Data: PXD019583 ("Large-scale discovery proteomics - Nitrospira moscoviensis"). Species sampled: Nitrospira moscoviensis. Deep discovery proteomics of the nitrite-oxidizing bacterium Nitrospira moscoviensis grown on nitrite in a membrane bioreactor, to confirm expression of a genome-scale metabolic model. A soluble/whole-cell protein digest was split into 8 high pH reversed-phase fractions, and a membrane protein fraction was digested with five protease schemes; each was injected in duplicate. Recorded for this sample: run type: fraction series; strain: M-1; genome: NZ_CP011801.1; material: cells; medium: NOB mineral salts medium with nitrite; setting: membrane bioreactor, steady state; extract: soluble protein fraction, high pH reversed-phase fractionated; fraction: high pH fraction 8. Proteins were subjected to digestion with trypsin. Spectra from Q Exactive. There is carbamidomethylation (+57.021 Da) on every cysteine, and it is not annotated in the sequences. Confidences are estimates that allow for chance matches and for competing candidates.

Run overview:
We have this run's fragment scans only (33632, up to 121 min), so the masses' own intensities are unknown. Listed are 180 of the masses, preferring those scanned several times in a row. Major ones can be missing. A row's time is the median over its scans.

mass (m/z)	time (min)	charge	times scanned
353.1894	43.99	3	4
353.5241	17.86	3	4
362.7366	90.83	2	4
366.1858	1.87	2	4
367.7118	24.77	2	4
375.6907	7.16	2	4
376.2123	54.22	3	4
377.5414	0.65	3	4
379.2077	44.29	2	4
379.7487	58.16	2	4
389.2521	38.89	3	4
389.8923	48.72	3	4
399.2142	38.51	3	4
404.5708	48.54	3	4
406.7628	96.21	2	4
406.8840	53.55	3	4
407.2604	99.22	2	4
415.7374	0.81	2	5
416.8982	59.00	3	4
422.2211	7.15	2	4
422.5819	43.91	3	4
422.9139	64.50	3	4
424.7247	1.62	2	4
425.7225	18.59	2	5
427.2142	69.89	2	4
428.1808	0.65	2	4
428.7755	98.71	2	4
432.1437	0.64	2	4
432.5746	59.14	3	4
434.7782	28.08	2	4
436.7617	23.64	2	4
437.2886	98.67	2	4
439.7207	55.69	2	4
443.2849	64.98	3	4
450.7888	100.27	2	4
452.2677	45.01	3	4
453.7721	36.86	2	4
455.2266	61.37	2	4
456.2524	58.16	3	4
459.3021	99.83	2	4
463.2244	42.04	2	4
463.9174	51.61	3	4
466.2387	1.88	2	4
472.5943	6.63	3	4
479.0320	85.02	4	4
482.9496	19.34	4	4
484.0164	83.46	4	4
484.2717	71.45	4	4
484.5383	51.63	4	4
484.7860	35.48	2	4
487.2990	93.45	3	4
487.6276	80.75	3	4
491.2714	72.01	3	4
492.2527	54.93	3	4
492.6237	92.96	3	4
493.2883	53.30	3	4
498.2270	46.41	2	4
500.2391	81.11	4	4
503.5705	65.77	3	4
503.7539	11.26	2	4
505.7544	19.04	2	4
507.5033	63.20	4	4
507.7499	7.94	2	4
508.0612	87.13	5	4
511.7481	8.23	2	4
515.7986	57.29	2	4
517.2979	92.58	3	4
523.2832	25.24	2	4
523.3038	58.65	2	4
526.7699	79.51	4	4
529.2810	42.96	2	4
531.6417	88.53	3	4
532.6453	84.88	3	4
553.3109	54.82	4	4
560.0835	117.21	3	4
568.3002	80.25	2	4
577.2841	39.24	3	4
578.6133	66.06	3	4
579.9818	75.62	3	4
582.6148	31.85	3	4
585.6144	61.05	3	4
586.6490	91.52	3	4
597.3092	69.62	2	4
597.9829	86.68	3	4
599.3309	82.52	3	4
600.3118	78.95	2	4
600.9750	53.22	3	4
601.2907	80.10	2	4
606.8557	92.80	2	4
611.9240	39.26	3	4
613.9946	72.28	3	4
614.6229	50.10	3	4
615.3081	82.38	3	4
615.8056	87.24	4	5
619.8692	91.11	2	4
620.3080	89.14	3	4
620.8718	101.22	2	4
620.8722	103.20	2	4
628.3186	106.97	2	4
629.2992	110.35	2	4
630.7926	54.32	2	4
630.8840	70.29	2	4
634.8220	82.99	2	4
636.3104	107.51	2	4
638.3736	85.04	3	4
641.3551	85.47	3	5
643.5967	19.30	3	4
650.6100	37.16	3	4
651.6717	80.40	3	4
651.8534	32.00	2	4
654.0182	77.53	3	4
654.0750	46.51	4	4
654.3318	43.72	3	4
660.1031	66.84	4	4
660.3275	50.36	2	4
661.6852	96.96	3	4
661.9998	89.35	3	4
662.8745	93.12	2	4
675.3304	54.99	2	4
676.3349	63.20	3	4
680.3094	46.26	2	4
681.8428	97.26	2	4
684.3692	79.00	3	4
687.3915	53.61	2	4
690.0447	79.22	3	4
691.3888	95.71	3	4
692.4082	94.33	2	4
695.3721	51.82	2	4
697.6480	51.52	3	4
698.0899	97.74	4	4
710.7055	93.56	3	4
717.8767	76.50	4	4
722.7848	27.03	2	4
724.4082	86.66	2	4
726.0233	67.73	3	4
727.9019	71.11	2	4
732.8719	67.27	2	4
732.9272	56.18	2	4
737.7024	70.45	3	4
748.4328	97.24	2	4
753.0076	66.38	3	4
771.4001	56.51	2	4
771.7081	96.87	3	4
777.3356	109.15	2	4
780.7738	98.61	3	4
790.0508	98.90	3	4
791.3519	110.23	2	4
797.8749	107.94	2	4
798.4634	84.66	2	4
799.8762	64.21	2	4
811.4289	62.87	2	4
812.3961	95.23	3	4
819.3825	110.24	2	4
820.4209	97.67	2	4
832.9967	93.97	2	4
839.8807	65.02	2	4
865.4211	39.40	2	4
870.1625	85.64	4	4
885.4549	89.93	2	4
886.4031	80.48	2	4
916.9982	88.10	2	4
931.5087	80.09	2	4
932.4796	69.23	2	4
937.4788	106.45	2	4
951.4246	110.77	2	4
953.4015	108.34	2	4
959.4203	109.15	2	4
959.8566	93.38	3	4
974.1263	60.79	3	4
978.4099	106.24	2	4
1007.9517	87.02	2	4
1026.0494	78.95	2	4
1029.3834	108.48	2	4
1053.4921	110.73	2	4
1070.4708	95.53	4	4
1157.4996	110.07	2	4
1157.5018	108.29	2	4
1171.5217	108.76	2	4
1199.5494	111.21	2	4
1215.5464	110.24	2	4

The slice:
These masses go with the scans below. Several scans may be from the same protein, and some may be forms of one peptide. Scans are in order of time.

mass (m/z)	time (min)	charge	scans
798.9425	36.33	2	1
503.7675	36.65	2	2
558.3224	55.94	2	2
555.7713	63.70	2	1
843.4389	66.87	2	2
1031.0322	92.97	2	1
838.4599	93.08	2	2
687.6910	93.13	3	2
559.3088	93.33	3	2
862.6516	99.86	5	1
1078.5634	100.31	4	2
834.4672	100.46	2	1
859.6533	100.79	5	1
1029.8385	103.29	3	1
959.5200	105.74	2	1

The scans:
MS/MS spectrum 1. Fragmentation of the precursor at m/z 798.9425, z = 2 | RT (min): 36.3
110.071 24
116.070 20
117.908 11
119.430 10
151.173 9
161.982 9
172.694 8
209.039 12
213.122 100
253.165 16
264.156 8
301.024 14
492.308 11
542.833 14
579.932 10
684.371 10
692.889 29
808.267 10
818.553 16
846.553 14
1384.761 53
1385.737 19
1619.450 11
Peak assignments: [(116.07, "y1 +P"), (213.12, "y2 +P"), (846.55, "b8"), (492.31, "b9^2 +H"), (542.83, "b10^2 +T"), (1384.76, "b13 +QGD"), (692.89, "b13^2"), (253.17, "b2-NH3"), (684.37, "b13-NH3^2"), (818.55, "a8"), (110.07, "Imm-H")]
Hits:
- IRPAPVLVHTQGDPP: probable, 90%

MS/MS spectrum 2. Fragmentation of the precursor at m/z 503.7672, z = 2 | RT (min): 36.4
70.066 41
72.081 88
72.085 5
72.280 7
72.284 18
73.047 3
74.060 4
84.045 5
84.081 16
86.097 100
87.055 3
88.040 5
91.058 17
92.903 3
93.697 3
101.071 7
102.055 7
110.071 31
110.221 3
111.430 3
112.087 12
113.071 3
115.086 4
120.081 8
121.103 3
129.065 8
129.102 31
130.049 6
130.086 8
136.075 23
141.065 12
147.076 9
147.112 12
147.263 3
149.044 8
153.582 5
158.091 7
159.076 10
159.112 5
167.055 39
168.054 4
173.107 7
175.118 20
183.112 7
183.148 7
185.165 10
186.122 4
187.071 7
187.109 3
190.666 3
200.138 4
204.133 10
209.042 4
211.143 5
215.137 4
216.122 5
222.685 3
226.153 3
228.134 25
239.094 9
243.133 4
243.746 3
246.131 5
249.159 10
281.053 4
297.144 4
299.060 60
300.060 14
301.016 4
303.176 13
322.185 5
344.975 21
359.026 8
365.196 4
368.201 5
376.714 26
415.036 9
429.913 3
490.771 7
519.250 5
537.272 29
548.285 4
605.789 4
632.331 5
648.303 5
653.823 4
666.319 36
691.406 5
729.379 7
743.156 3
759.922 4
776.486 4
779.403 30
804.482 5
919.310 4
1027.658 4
Peak assignments: [(175.12, "y1 +R"), (322.19, "y2 +F"), (537.27, "y4 +TN"), (666.32, "y5 +E"), (779.40, "y6 +I"), (129.07, "b2 +AG"), (228.13, "b3 +V"), (158.09, "y1-NH3"), (648.30, "y5-H2O"), (101.07, "a2"), (200.14, "a3"), (72.08, "Imm-V"), (74.06, "Imm-T"), (84.05, "Imm-E-H2O"), (86.10, "Imm-L/I"), (87.06, "Imm-N"), (102.06, "Imm-E"), (112.09, "Imm-R-NH3"), (120.08, "Imm-F")]
Hits:
- AGVIETNFR: secure, 99%

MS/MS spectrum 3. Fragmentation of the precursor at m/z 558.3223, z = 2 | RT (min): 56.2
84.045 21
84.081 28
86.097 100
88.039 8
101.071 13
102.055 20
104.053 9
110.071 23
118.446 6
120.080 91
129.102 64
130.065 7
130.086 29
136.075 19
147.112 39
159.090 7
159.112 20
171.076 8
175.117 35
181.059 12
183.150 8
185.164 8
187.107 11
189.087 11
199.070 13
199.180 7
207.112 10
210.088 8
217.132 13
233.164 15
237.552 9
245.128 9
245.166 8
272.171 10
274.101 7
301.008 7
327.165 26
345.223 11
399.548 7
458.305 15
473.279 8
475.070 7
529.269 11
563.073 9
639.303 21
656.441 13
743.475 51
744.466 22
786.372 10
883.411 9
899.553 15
Peak assignments: [(175.12, "y1 +R"), (345.22, "y3 +GL"), (458.31, "y4 +I"), (656.44, "y6 +VV"), (743.48, "y7 +S"), (899.55, "y9 +GV"), (274.10, "b3 +ESG"), (199.07, "b2-H2O"), (102.06, "a1"), (189.09, "a2"), (84.05, "Imm-E-H2O"), (86.10, "Imm-L/I")]
Hits:
- ESGVSVVIGLR: secure, 99%

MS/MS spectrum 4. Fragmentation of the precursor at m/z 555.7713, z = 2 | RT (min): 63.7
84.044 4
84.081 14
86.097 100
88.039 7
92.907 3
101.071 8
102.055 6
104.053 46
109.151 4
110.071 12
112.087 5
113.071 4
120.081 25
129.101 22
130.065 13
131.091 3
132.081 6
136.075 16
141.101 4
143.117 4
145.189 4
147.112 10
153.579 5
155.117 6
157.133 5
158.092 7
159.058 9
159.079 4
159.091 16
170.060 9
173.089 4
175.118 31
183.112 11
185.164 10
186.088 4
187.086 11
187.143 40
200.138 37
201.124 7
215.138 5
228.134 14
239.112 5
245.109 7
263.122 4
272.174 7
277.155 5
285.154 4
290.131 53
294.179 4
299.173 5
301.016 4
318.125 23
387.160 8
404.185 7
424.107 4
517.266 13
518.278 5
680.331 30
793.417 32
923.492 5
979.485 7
Peak assignments: [(175.12, "y1 +R"), (404.19, "y3 +ND"), (517.27, "y4 +L"), (680.33, "y5 +Y"), (793.42, "y6 +I"), (979.49, "y7 +W"), (318.13, "b2 +MW"), (158.09, "y1-NH3"), (387.16, "y3-NH3"), (290.13, "a2"), (200.14, "int LN-CO"), (228.13, "int LN"), (86.10, "Imm-L/I"), (88.04, "Imm-D"), (104.05, "Imm-M"), (112.09, "Imm-R-NH3"), (136.08, "Imm-Y"), (159.09, "Imm-W")]
Hits:
- MWIYLNDR: secure, 99%

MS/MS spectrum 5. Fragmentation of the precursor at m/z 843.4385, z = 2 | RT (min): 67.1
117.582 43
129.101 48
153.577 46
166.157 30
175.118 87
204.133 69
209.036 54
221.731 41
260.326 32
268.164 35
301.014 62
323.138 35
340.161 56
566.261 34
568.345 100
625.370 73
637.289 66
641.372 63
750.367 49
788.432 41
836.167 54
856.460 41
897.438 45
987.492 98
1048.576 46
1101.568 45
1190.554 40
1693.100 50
Peak assignments: [(204.13, "y2 +GK"), (568.35, "y6"), (625.37, "y7 +G"), (788.43, "y8 +Y"), (1048.58, "y10 +IF"), (566.26, "b5"), (637.29, "b6 +A"), (750.37, "b7 +I"), (897.44, "b8 +F"), (129.10, "y1-H2O"), (268.16, "int PGL")]
Hits:
- EALDHAIFYGPPGLGK selected as M+1: probable, 90%

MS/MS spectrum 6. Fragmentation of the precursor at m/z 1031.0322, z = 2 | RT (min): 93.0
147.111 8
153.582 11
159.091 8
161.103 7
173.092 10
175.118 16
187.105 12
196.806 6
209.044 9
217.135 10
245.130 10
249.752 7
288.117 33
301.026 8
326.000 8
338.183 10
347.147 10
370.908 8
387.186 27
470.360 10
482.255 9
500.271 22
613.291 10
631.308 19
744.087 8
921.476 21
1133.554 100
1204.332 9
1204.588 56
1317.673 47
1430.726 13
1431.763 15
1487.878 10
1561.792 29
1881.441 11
Peak assignments: [(175.12, "y1 +R"), (338.18, "y2 +Y"), (921.48, "y8"), (1133.55, "y10 +PD"), (1204.59, "y11 +A"), (1317.67, "y12 +L"), (1561.79, "y14 +MI"), (173.09, "b2 +TA"), (288.12, "b3 +D"), (387.19, "b4 +V"), (500.27, "b5 +I"), (631.31, "b6 +M"), (482.26, "b5-H2O"), (217.14, "int IM-CO"), (245.13, "int IM")]
Hits:
- TADVIMILAPDEAQAAIYR: secure, 99%

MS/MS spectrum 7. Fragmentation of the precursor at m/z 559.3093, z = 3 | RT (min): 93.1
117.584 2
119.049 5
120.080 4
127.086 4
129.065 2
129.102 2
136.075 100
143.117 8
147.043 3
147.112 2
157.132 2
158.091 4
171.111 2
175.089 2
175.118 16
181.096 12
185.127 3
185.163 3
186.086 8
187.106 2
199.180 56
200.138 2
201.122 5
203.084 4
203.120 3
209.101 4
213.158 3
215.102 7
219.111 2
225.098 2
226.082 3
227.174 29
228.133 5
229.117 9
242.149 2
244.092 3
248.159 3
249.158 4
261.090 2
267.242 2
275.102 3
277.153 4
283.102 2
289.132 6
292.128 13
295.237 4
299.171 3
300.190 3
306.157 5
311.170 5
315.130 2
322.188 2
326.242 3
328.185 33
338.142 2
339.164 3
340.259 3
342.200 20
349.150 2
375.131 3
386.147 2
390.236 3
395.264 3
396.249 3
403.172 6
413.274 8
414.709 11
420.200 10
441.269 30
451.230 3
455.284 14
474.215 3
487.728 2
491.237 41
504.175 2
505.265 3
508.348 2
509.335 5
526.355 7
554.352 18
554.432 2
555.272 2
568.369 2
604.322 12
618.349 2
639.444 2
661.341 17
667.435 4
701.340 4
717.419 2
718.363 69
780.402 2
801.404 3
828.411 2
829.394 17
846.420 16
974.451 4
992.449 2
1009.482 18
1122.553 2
Peak assignments: [(175.12, "y1 +R"), (306.16, "y2 +M"), (420.20, "y3 +N"), (491.24, "y4 +A"), (604.32, "y5 +I"), (661.34, "y6 +G"), (718.36, "y7 +G"), (846.42, "y8 +Q"), (1009.48, "y9 +Y"), (227.17, "b2 +LI"), (326.24, "b3 +V"), (441.27, "b4 +D"), (554.35, "b5 +L"), (667.44, "b6 +I"), (158.09, "y1-NH3"), (289.13, "y2-NH3"), (403.17, "y3-NH3"), (474.22, "y4-NH3"), (701.34, "y7-NH3"), (829.39, "y8-NH3"), (992.45, "y9-NH3"), (199.18, "a2"), (413.27, "a4"), (526.36, "a5"), (639.44, "a6"), (143.12, "int GI-CO"), (157.13, "int IA-CO"), (171.11, "int GI"), (185.13, "int IA"), (185.16, "int IV-CO"), (186.09, "int QG"), (187.11, "int VD-CO"), (201.12, "int DL-CO"), (213.16, "int IV"), (215.10, "int VD"), (228.13, "int GGI"), (229.12, "int DL"), (242.15, "int GIA"), (249.16, "int IY-CO"), (277.15, "int IY"), (292.13, "int YQ"), (299.17, "int IAN"), (328.19, "int IVD"), (342.20, "int DLI"), (349.15, "int YQG"), (390.24, "int LIY"), (505.27, "int DLIY"), (136.08, "Imm-Y")]
Hits:
- LIVDLIYQGGIANMR: secure, 99%

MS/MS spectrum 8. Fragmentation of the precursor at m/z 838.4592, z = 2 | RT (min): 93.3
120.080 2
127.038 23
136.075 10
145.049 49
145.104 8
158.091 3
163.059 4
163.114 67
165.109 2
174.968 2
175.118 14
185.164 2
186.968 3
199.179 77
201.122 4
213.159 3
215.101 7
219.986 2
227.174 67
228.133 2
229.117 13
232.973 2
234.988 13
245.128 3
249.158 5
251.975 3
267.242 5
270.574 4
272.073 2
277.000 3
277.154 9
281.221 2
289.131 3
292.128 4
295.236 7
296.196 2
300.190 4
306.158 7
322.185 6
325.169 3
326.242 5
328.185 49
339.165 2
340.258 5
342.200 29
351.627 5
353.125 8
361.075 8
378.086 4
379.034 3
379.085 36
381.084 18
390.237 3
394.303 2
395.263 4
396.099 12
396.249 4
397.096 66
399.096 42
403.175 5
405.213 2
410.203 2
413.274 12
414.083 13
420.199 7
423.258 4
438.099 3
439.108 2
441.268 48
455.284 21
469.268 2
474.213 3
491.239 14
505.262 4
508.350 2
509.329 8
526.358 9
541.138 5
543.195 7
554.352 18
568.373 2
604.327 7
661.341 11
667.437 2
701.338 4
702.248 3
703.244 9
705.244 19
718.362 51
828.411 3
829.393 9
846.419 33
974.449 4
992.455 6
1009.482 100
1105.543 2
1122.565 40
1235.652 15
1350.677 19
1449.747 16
The same neutral mass as scan 7, in a different charge state and at about the same time. The peaks in common include scan 7's y1, y2, y3, y4, y6, y7, y8 and y9.
Peak assignments: [(175.12, "y1 +R"), (306.16, "y2 +M"), (420.20, "y3 +N"), (491.24, "y4 +A"), (661.34, "y6 +GI"), (718.36, "y7 +G"), (846.42, "y8 +Q"), (1009.48, "y9 +Y"), (1122.57, "y10 +I"), (1235.65, "y11 +L"), (1350.68, "y12 +D"), (1449.75, "y13 +V"), (227.17, "b2 +LI"), (326.24, "b3 +V"), (441.27, "b4 +D"), (554.35, "b5 +L"), (667.44, "b6 +I"), (158.09, "y1-NH3"), (289.13, "y2-NH3"), (403.18, "y3-NH3"), (474.21, "y4-NH3"), (701.34, "y7-NH3"), (829.39, "y8-NH3"), (992.46, "y9-NH3"), (1105.54, "y10-NH3"), (423.26, "b4-H2O"), (199.18, "a2"), (413.27, "a4"), (526.36, "a5"), (185.16, "int IV-CO"), (201.12, "int DL-CO"), (213.16, "int IV"), (215.10, "int VD"), (228.13, "int GGI"), (229.12, "int DL"), (249.16, "int IY-CO"), (277.15, "int IY"), (292.13, "int YQ"), (328.19, "int IVD"), (342.20, "int DLI"), (390.24, "int LIY"), (405.21, "int IYQ"), (505.26, "int DLIY"), (136.08, "Imm-Y")]
Hits:
- LIVDLIYQGGIANMR: secure, 99%

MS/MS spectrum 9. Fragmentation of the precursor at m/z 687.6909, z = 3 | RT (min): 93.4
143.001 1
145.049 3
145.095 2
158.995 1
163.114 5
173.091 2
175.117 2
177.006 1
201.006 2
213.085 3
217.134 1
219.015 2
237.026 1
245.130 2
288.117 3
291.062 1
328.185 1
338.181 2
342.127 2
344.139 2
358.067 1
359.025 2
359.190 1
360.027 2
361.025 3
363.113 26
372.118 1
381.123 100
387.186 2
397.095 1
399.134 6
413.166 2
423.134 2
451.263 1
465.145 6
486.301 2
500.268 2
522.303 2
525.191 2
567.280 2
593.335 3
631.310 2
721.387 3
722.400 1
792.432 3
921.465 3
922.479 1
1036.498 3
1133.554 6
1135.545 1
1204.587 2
Same neutral mass as scan 6, in a different charge state and at about the same time. Recurring here: scan 6's b4, b5, b6, y1, y2, y8, y10 and y11.
Peak assignments: [(175.12, "y1 +R"), (338.18, "y2 +Y"), (451.26, "y3 +I"), (522.30, "y4 +A"), (593.34, "y5 +A"), (721.39, "y6 +Q"), (792.43, "y7 +A"), (921.47, "y8 +E"), (1036.50, "y9 +D"), (1133.55, "y10 +P"), (567.28, "y10^2"), (1204.59, "y11 +A"), (173.09, "b2 +TA"), (288.12, "b3 +D"), (387.19, "b4 +V"), (500.27, "b5 +I"), (631.31, "b6 +M"), (145.10, "a2"), (359.19, "a4")]
Hits:
- TADVIMILAPDEAQAAIYR: secure, 99%

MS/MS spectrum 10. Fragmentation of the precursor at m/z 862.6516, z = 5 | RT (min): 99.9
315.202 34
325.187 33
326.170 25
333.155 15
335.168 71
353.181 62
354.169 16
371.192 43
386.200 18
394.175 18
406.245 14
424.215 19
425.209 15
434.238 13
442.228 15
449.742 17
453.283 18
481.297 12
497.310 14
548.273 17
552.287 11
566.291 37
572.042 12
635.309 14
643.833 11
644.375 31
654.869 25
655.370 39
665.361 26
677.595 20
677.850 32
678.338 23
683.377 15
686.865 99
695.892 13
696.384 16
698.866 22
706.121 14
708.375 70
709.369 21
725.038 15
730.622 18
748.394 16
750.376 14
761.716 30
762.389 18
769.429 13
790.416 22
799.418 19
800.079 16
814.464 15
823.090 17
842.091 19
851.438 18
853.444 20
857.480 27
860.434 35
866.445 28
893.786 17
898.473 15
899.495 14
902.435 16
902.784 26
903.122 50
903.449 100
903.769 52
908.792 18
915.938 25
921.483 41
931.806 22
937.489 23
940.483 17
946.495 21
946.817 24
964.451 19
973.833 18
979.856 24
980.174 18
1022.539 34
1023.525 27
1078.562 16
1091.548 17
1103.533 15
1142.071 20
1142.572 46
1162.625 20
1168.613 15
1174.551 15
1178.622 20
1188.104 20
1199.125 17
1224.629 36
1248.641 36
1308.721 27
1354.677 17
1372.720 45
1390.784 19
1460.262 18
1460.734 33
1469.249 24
Peak assignments: [(315.20, "y3 +APK"), (708.38, "y6 +FM(+15.99)V"), (921.48, "y8 +NV"), (1178.62, "y11 +ASV"), (1372.72, "y13 +PP"), (686.87, "y13^2"), (371.19, "b3 +QEI"), (442.23, "b4 +A"), (908.79, "b25^3"), (946.50, "b26^3 +I"), (497.31, "y5-CH4SO"), (644.38, "y6-CH4SO"), (790.42, "y7-NH3"), (1308.72, "y13-CH4SO"), (654.87, "y13-CH4SO^2"), (353.18, "b3-H2O"), (354.17, "b3-NH3"), (424.22, "b4-H2O"), (635.31, "b6-H2O"), (748.39, "b7-H2O"), (1188.10, "b22-NH3^2"), (325.19, "int PNL"), (333.16, "int FGQ"), (453.28, "int PNLK"), (566.29, "int PPASVN"), (655.37, "y13-CH4SO^2 isotope")]
Hits:
- QEIAPNLKPGSYLAFGHGFNIHFGQIVPPASVNVFM(+15.99)VAPK selected as M+1: favoured, 80%
- QEIAPNLKPGSYLAFGHGFN(+0.98)IHFGQIVPPASVNVFM(+15.99)VAPK: outside chance, 5%
A deamidated peptide is hard to tell from a heavier isotope of the unmodified one.

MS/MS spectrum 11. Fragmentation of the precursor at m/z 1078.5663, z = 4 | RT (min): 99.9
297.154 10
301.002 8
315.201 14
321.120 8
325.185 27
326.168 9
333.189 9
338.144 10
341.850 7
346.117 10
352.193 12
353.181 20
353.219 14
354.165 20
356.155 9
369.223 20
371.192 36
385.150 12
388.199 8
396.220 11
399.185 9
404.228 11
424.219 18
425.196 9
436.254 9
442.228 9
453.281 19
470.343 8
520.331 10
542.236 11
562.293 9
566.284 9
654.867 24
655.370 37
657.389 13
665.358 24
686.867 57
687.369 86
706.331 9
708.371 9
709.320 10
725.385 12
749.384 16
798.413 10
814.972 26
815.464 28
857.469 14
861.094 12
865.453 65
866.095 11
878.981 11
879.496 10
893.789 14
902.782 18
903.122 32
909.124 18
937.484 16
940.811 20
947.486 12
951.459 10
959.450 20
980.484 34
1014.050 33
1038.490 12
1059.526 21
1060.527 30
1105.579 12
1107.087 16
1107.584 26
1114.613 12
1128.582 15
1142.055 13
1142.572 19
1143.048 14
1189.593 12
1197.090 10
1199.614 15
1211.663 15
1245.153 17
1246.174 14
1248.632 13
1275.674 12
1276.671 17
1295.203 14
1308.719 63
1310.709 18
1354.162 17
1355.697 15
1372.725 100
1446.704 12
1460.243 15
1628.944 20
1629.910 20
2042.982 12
Peak assignments: [(315.20, "y3 +APK"), (708.37, "y6 +FM(+15.99)V"), (404.23, "y7^2 +V"), (1107.58, "y10 +SVN"), (1275.67, "y12 +PA"), (1372.73, "y13 +P"), (686.87, "y13^2"), (371.19, "b3 +QEI"), (442.23, "b4 +A"), (1355.70, "b38^3"), (1308.72, "y13-CH4SO"), (654.87, "y13-CH4SO^2"), (353.18, "b3-H2O"), (354.17, "b3-NH3"), (424.22, "b4-H2O"), (749.38, "b7-NH3"), (1354.16, "b25-NH3^2"), (1460.24, "b27-NH3^2"), (325.19, "int PNL"), (453.28, "int PNLK"), (655.37, "y13-CH4SO^2 isotope"), (687.37, "y13^2 isotope"), (1276.67, "y12 isotope")]
Hits:
- QEIAPNLKPGSYLAFGHGFNIHFGQIVPPASVNVFM(+15.99)VAPK selected as M+3: favoured, 75%
- QEIAPNLKPGSYLAFGHGFN(+0.98)IHFGQIVPPASVNVFM(+15.99)VAPK selected as M+2: outside chance, 5%
- QEIAPN(+0.98)LKPGSYLAFGHGFNIHFGQIVPPASVNVFM(+15.99)VAPK selected as M+2: outside chance, 5%
A deamidated peptide is hard to tell from a heavier isotope of the unmodified one.

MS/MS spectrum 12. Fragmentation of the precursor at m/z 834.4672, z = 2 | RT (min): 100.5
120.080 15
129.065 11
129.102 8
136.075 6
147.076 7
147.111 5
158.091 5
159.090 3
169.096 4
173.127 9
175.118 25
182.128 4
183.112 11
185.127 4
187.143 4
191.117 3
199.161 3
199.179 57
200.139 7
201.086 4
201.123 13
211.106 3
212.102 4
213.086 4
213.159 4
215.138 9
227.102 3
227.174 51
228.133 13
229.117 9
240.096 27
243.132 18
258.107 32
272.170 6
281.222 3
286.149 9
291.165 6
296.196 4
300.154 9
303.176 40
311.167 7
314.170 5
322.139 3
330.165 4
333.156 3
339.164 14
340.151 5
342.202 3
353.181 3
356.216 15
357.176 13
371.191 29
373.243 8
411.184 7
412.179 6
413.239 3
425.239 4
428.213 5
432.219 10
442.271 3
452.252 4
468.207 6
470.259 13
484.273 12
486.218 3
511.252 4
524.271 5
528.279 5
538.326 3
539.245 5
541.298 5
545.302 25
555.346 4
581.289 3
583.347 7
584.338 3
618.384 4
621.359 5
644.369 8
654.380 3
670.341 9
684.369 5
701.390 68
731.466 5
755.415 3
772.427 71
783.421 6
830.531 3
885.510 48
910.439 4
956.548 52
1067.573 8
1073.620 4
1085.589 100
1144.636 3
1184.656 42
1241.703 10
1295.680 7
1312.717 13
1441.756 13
Peak assignments: [(175.12, "y1 +R"), (303.18, "y2 +Q"), (432.22, "y3 +E"), (545.30, "y4 +L"), (644.37, "y5 +V"), (701.39, "y6 +G"), (772.43, "y7 +A"), (885.51, "y8 +L"), (956.55, "y9 +A"), (1085.59, "y10 +E"), (1184.66, "y11 +V"), (1312.72, "y12 +Q"), (1441.76, "y13 +E"), (227.17, "b2 +IL"), (356.22, "b3 +E"), (484.27, "b4 +Q"), (583.35, "b5 +V"), (783.42, "b7 +EA"), (158.09, "y1-NH3"), (286.15, "y2-NH3"), (528.28, "y4-NH3"), (684.37, "y6-NH3"), (470.26, "y9-NH3^2"), (1067.57, "y10-H2O"), (1295.68, "y12-NH3"), (199.18, "a2"), (555.35, "a5"), (129.07, "int AG"), (185.13, "int AL"), (200.14, "int QV-CO"), (201.09, "int EA"), (201.12, "int VE-CO"), (211.11, "int VE-H2O"), (213.16, "int VL"), (215.14, "int LE-CO"), (228.13, "int QV"), (229.12, "int VE"), (240.10, "int EQ-H2O"), (243.13, "int LE"), (258.11, "int EQ"), (300.15, "int VEA"), (314.17, "int EAL"), (339.16, "int EQV-H2O"), (342.20, "int VLE"), (353.18, "int LEQ-H2O"), (357.18, "int EQV"), (371.19, "int LEQ"), (413.24, "int VEAL"), (428.21, "int QVEA"), (486.22, "int EQVE")]
Hits:
- ILEQVEALAGVLEQR: secure, 99%

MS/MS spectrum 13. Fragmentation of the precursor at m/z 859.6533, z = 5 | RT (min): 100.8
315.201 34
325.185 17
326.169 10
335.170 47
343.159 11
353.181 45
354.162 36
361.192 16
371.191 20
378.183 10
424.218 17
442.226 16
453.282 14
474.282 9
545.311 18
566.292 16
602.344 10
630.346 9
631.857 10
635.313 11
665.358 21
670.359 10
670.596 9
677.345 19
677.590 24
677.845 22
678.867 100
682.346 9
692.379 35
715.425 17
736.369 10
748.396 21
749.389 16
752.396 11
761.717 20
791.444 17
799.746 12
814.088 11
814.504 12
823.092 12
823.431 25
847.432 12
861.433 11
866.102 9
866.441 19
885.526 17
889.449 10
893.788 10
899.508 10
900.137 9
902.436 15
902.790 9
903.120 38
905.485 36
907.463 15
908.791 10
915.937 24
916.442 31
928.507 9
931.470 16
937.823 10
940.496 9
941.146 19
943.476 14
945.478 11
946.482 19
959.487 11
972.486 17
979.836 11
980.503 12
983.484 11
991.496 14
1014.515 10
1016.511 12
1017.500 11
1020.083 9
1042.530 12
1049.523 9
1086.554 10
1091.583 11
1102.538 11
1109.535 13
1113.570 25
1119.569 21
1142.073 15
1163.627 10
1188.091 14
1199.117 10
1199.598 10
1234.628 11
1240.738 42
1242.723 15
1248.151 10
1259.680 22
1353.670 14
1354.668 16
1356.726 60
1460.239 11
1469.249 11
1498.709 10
Peak assignments: [(315.20, "y3 +APK"), (545.31, "y5 +MV"), (692.38, "y6 +F"), (791.44, "y7 +V"), (905.49, "y8 +N"), (1091.58, "y10 +SV"), (1259.68, "y12 +PA"), (630.35, "y12^2"), (1356.73, "y13 +P"), (678.87, "y13^2"), (371.19, "b3 +QEI"), (442.23, "b4 +A"), (1014.52, "b19^2"), (752.40, "b21^3 +NI"), (866.10, "b24^3 +HFG"), (908.79, "b25^3 +Q"), (946.48, "b26^3 +I"), (670.36, "y13-NH3^2"), (353.18, "b3-H2O"), (354.16, "b3-NH3"), (424.22, "b4-H2O"), (635.31, "b6-H2O"), (748.40, "b7-H2O"), (1119.57, "b21-NH3^2"), (1188.09, "b22-NH3^2"), (1353.67, "b25-H2O^2"), (1460.24, "b27-NH3^2"), (325.19, "int PNL"), (378.18, "int VFM"), (453.28, "int PNLK"), (566.29, "int PPASVN"), (866.44, "b24^3 isotope")]
Hits:
- QEIAPNLKPGSYLAFGHGFNIHFGQIVPPASVNVFMVAPK selected as M+2: favoured, 80%
- QEIAPNLKPGSYLAFGHGFN(+0.98)IHFGQIVPPASVNVFMVAPK selected as M+1: outside chance, 10%
A deamidated peptide is hard to tell from a heavier isotope of the unmodified one.

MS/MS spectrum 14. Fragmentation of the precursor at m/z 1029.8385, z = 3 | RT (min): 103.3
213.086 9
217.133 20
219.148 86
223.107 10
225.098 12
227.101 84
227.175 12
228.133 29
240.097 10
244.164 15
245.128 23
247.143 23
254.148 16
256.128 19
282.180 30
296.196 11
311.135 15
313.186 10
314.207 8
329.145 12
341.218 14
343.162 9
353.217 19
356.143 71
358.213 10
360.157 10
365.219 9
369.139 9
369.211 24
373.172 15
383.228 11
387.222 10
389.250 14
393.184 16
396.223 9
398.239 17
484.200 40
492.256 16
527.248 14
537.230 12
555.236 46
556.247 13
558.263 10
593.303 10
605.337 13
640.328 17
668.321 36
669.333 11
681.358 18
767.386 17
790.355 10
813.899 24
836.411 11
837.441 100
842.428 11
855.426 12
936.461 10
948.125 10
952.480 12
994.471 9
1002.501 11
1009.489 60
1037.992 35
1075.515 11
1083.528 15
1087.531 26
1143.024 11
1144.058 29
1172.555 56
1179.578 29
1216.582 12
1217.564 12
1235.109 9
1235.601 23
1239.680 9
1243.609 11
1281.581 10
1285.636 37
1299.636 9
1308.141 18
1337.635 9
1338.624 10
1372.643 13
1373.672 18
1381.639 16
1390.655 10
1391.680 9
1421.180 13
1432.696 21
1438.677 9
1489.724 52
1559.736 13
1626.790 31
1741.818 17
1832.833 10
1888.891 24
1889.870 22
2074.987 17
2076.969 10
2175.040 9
Peak assignments: [(389.25, "y3 +TIR"), (681.36, "y5 +YE"), (837.44, "y7 +GV"), (952.48, "y8 +D"), (1009.49, "y9 +G"), (1172.56, "y10 +Y"), (1285.64, "y11 +L"), (1432.70, "y12 +F"), (1489.72, "y13 +G"), (1626.79, "y14 +H"), (813.90, "y14^2"), (1741.82, "y15 +D"), (1888.89, "y16 +F"), (994.47, "y17^2 +V"), (2074.99, "y18 +S"), (1037.99, "y18^2"), (1087.53, "y19^2 +V"), (1144.06, "y20^2 +L"), (1179.58, "y21^2 +A"), (1243.61, "y22^2 +Q"), (1308.14, "y23^2 +E"), (1372.64, "y24^2 +E"), (1421.18, "y25^2 +P"), (247.14, "b2 +FV"), (1235.11, "y22-NH3^2"), (1299.64, "y23-NH3^2"), (1083.53, "b10-NH3"), (1391.68, "b25-H2O^2"), (219.15, "a2"), (227.10, "int PE"), (311.14, "int EQA-H2O"), (313.19, "int QAL"), (329.15, "int EQA"), (356.14, "int PEE"), (484.20, "int PEEQ"), (555.24, "int PEEQA"), (668.32, "int PEEQAL"), (1235.60, "y22-NH3^2 isotope")]
Hits:
- FVPEEQALVSVFDHGFLYGDGVYETIR: secure, 99%

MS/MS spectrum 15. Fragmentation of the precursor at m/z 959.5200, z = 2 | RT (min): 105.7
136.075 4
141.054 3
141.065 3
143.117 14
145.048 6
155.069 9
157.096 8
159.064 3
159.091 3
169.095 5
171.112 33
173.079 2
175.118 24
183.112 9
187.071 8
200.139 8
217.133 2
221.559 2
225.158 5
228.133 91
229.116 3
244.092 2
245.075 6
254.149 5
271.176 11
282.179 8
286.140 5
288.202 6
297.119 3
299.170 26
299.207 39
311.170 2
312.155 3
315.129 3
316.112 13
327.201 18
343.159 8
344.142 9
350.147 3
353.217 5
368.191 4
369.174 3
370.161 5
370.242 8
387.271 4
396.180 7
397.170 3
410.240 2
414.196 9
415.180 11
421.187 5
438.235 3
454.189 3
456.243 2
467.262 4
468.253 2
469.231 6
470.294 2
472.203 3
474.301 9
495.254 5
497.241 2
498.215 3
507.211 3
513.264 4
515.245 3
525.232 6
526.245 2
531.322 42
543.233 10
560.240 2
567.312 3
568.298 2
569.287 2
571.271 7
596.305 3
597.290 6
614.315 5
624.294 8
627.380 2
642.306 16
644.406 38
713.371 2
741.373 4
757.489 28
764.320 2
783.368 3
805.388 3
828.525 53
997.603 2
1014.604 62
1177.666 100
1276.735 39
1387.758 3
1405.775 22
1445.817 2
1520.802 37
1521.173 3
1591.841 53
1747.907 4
Peak assignments: [(175.12, "y1 +R"), (288.20, "y2 +L"), (387.27, "y3 +V"), (474.30, "y4 +S"), (531.32, "y5 +G"), (644.41, "y6 +L"), (757.49, "y7 +I"), (828.53, "y8 +A"), (1014.60, "y9 +W"), (1177.67, "y10 +Y"), (1276.74, "y11 +V"), (1405.78, "y12 +E"), (1520.80, "y13 +D"), (1591.84, "y14 +A"), (171.11, "b2 +VA"), (228.13, "b3 +G"), (327.20, "b4 +V"), (513.26, "b6 +AD"), (642.31, "b7 +E"), (741.37, "b8 +V"), (271.18, "y2-NH3"), (370.24, "y3-NH3"), (627.38, "y6-NH3"), (1387.76, "y12-H2O"), (495.25, "b6-H2O"), (624.29, "b7-H2O"), (143.12, "a2"), (200.14, "a3"), (299.21, "a4"), (614.32, "a7"), (157.10, "int GV"), (187.07, "int AD"), (229.12, "int EV"), (245.08, "int DE"), (286.14, "int VAD"), (299.17, "int AGVA"), (316.11, "int ADE"), (343.16, "int GVAD"), (344.14, "int DEV"), (350.15, "int YW"), (415.18, "int VADE"), (421.19, "int YWA"), (136.08, "Imm-Y"), (159.09, "Imm-W")]
Hits:
- VAGVADEVYWAILGSVLR: secure, 99%

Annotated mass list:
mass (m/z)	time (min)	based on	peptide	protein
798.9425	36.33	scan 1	IRPAPVLVHTQGDPP	cobP
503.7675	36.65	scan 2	AGVIETNFR	ilvC
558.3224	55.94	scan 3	ESGVSVVIGLR	ilvC
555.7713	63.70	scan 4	MWIYLNDR	ilvE
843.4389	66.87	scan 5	EALDHAIFYGPPGLGK selected as M+1	ruvB
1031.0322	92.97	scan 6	TADVIMILAPDEAQAAIYR	ilvC
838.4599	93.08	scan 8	LIVDLIYQGGIANMR	ilvC
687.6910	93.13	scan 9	TADVIMILAPDEAQAAIYR	ilvC
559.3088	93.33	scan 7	LIVDLIYQGGIANMR	ilvC
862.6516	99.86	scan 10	QEIAPNLKPGSYLAFGHGFNIHFGQIVPPASVNVFM(+15.99)VAPK selected as M+1 (uncertain)	ilvC
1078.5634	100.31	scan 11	QEIAPNLKPGSYLAFGHGFNIHFGQIVPPASVNVFM(+15.99)VAPK selected as M+3 (uncertain)	ilvC
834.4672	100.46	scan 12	ILEQVEALAGVLEQR	cobP
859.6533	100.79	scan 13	QEIAPNLKPGSYLAFGHGFNIHFGQIVPPASVNVFMVAPK selected as M+2 (uncertain)	ilvC
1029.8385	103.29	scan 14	FVPEEQALVSVFDHGFLYGDGVYETIR	ilvE
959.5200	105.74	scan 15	VAGVADEVYWAILGSVLR	cobP

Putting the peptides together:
- Scans 1, 12 and 15: 3 peptides of Adenosylcobinamide kinase (cobP, A0A0K2GAN4). These scans cover residues 105-119 and 155-187 of its 187 residues.
- Scans 2, 3, 6, 7, 8, 9, 10, 11 and 13: 5 peptides of Ketol-acid reductoisomerase (NADP(+)) (ilvC, A0A0K2G8M2). These scans cover residues 37-47, 71-129, 175-183 and 232-246 of its 337 residues.
- Scans 4 and 14: 2 peptides of branched-chain-amino-acid transaminase (ilvE, A0A0K2GI80). These scans cover residues 1-35 of its 290 residues.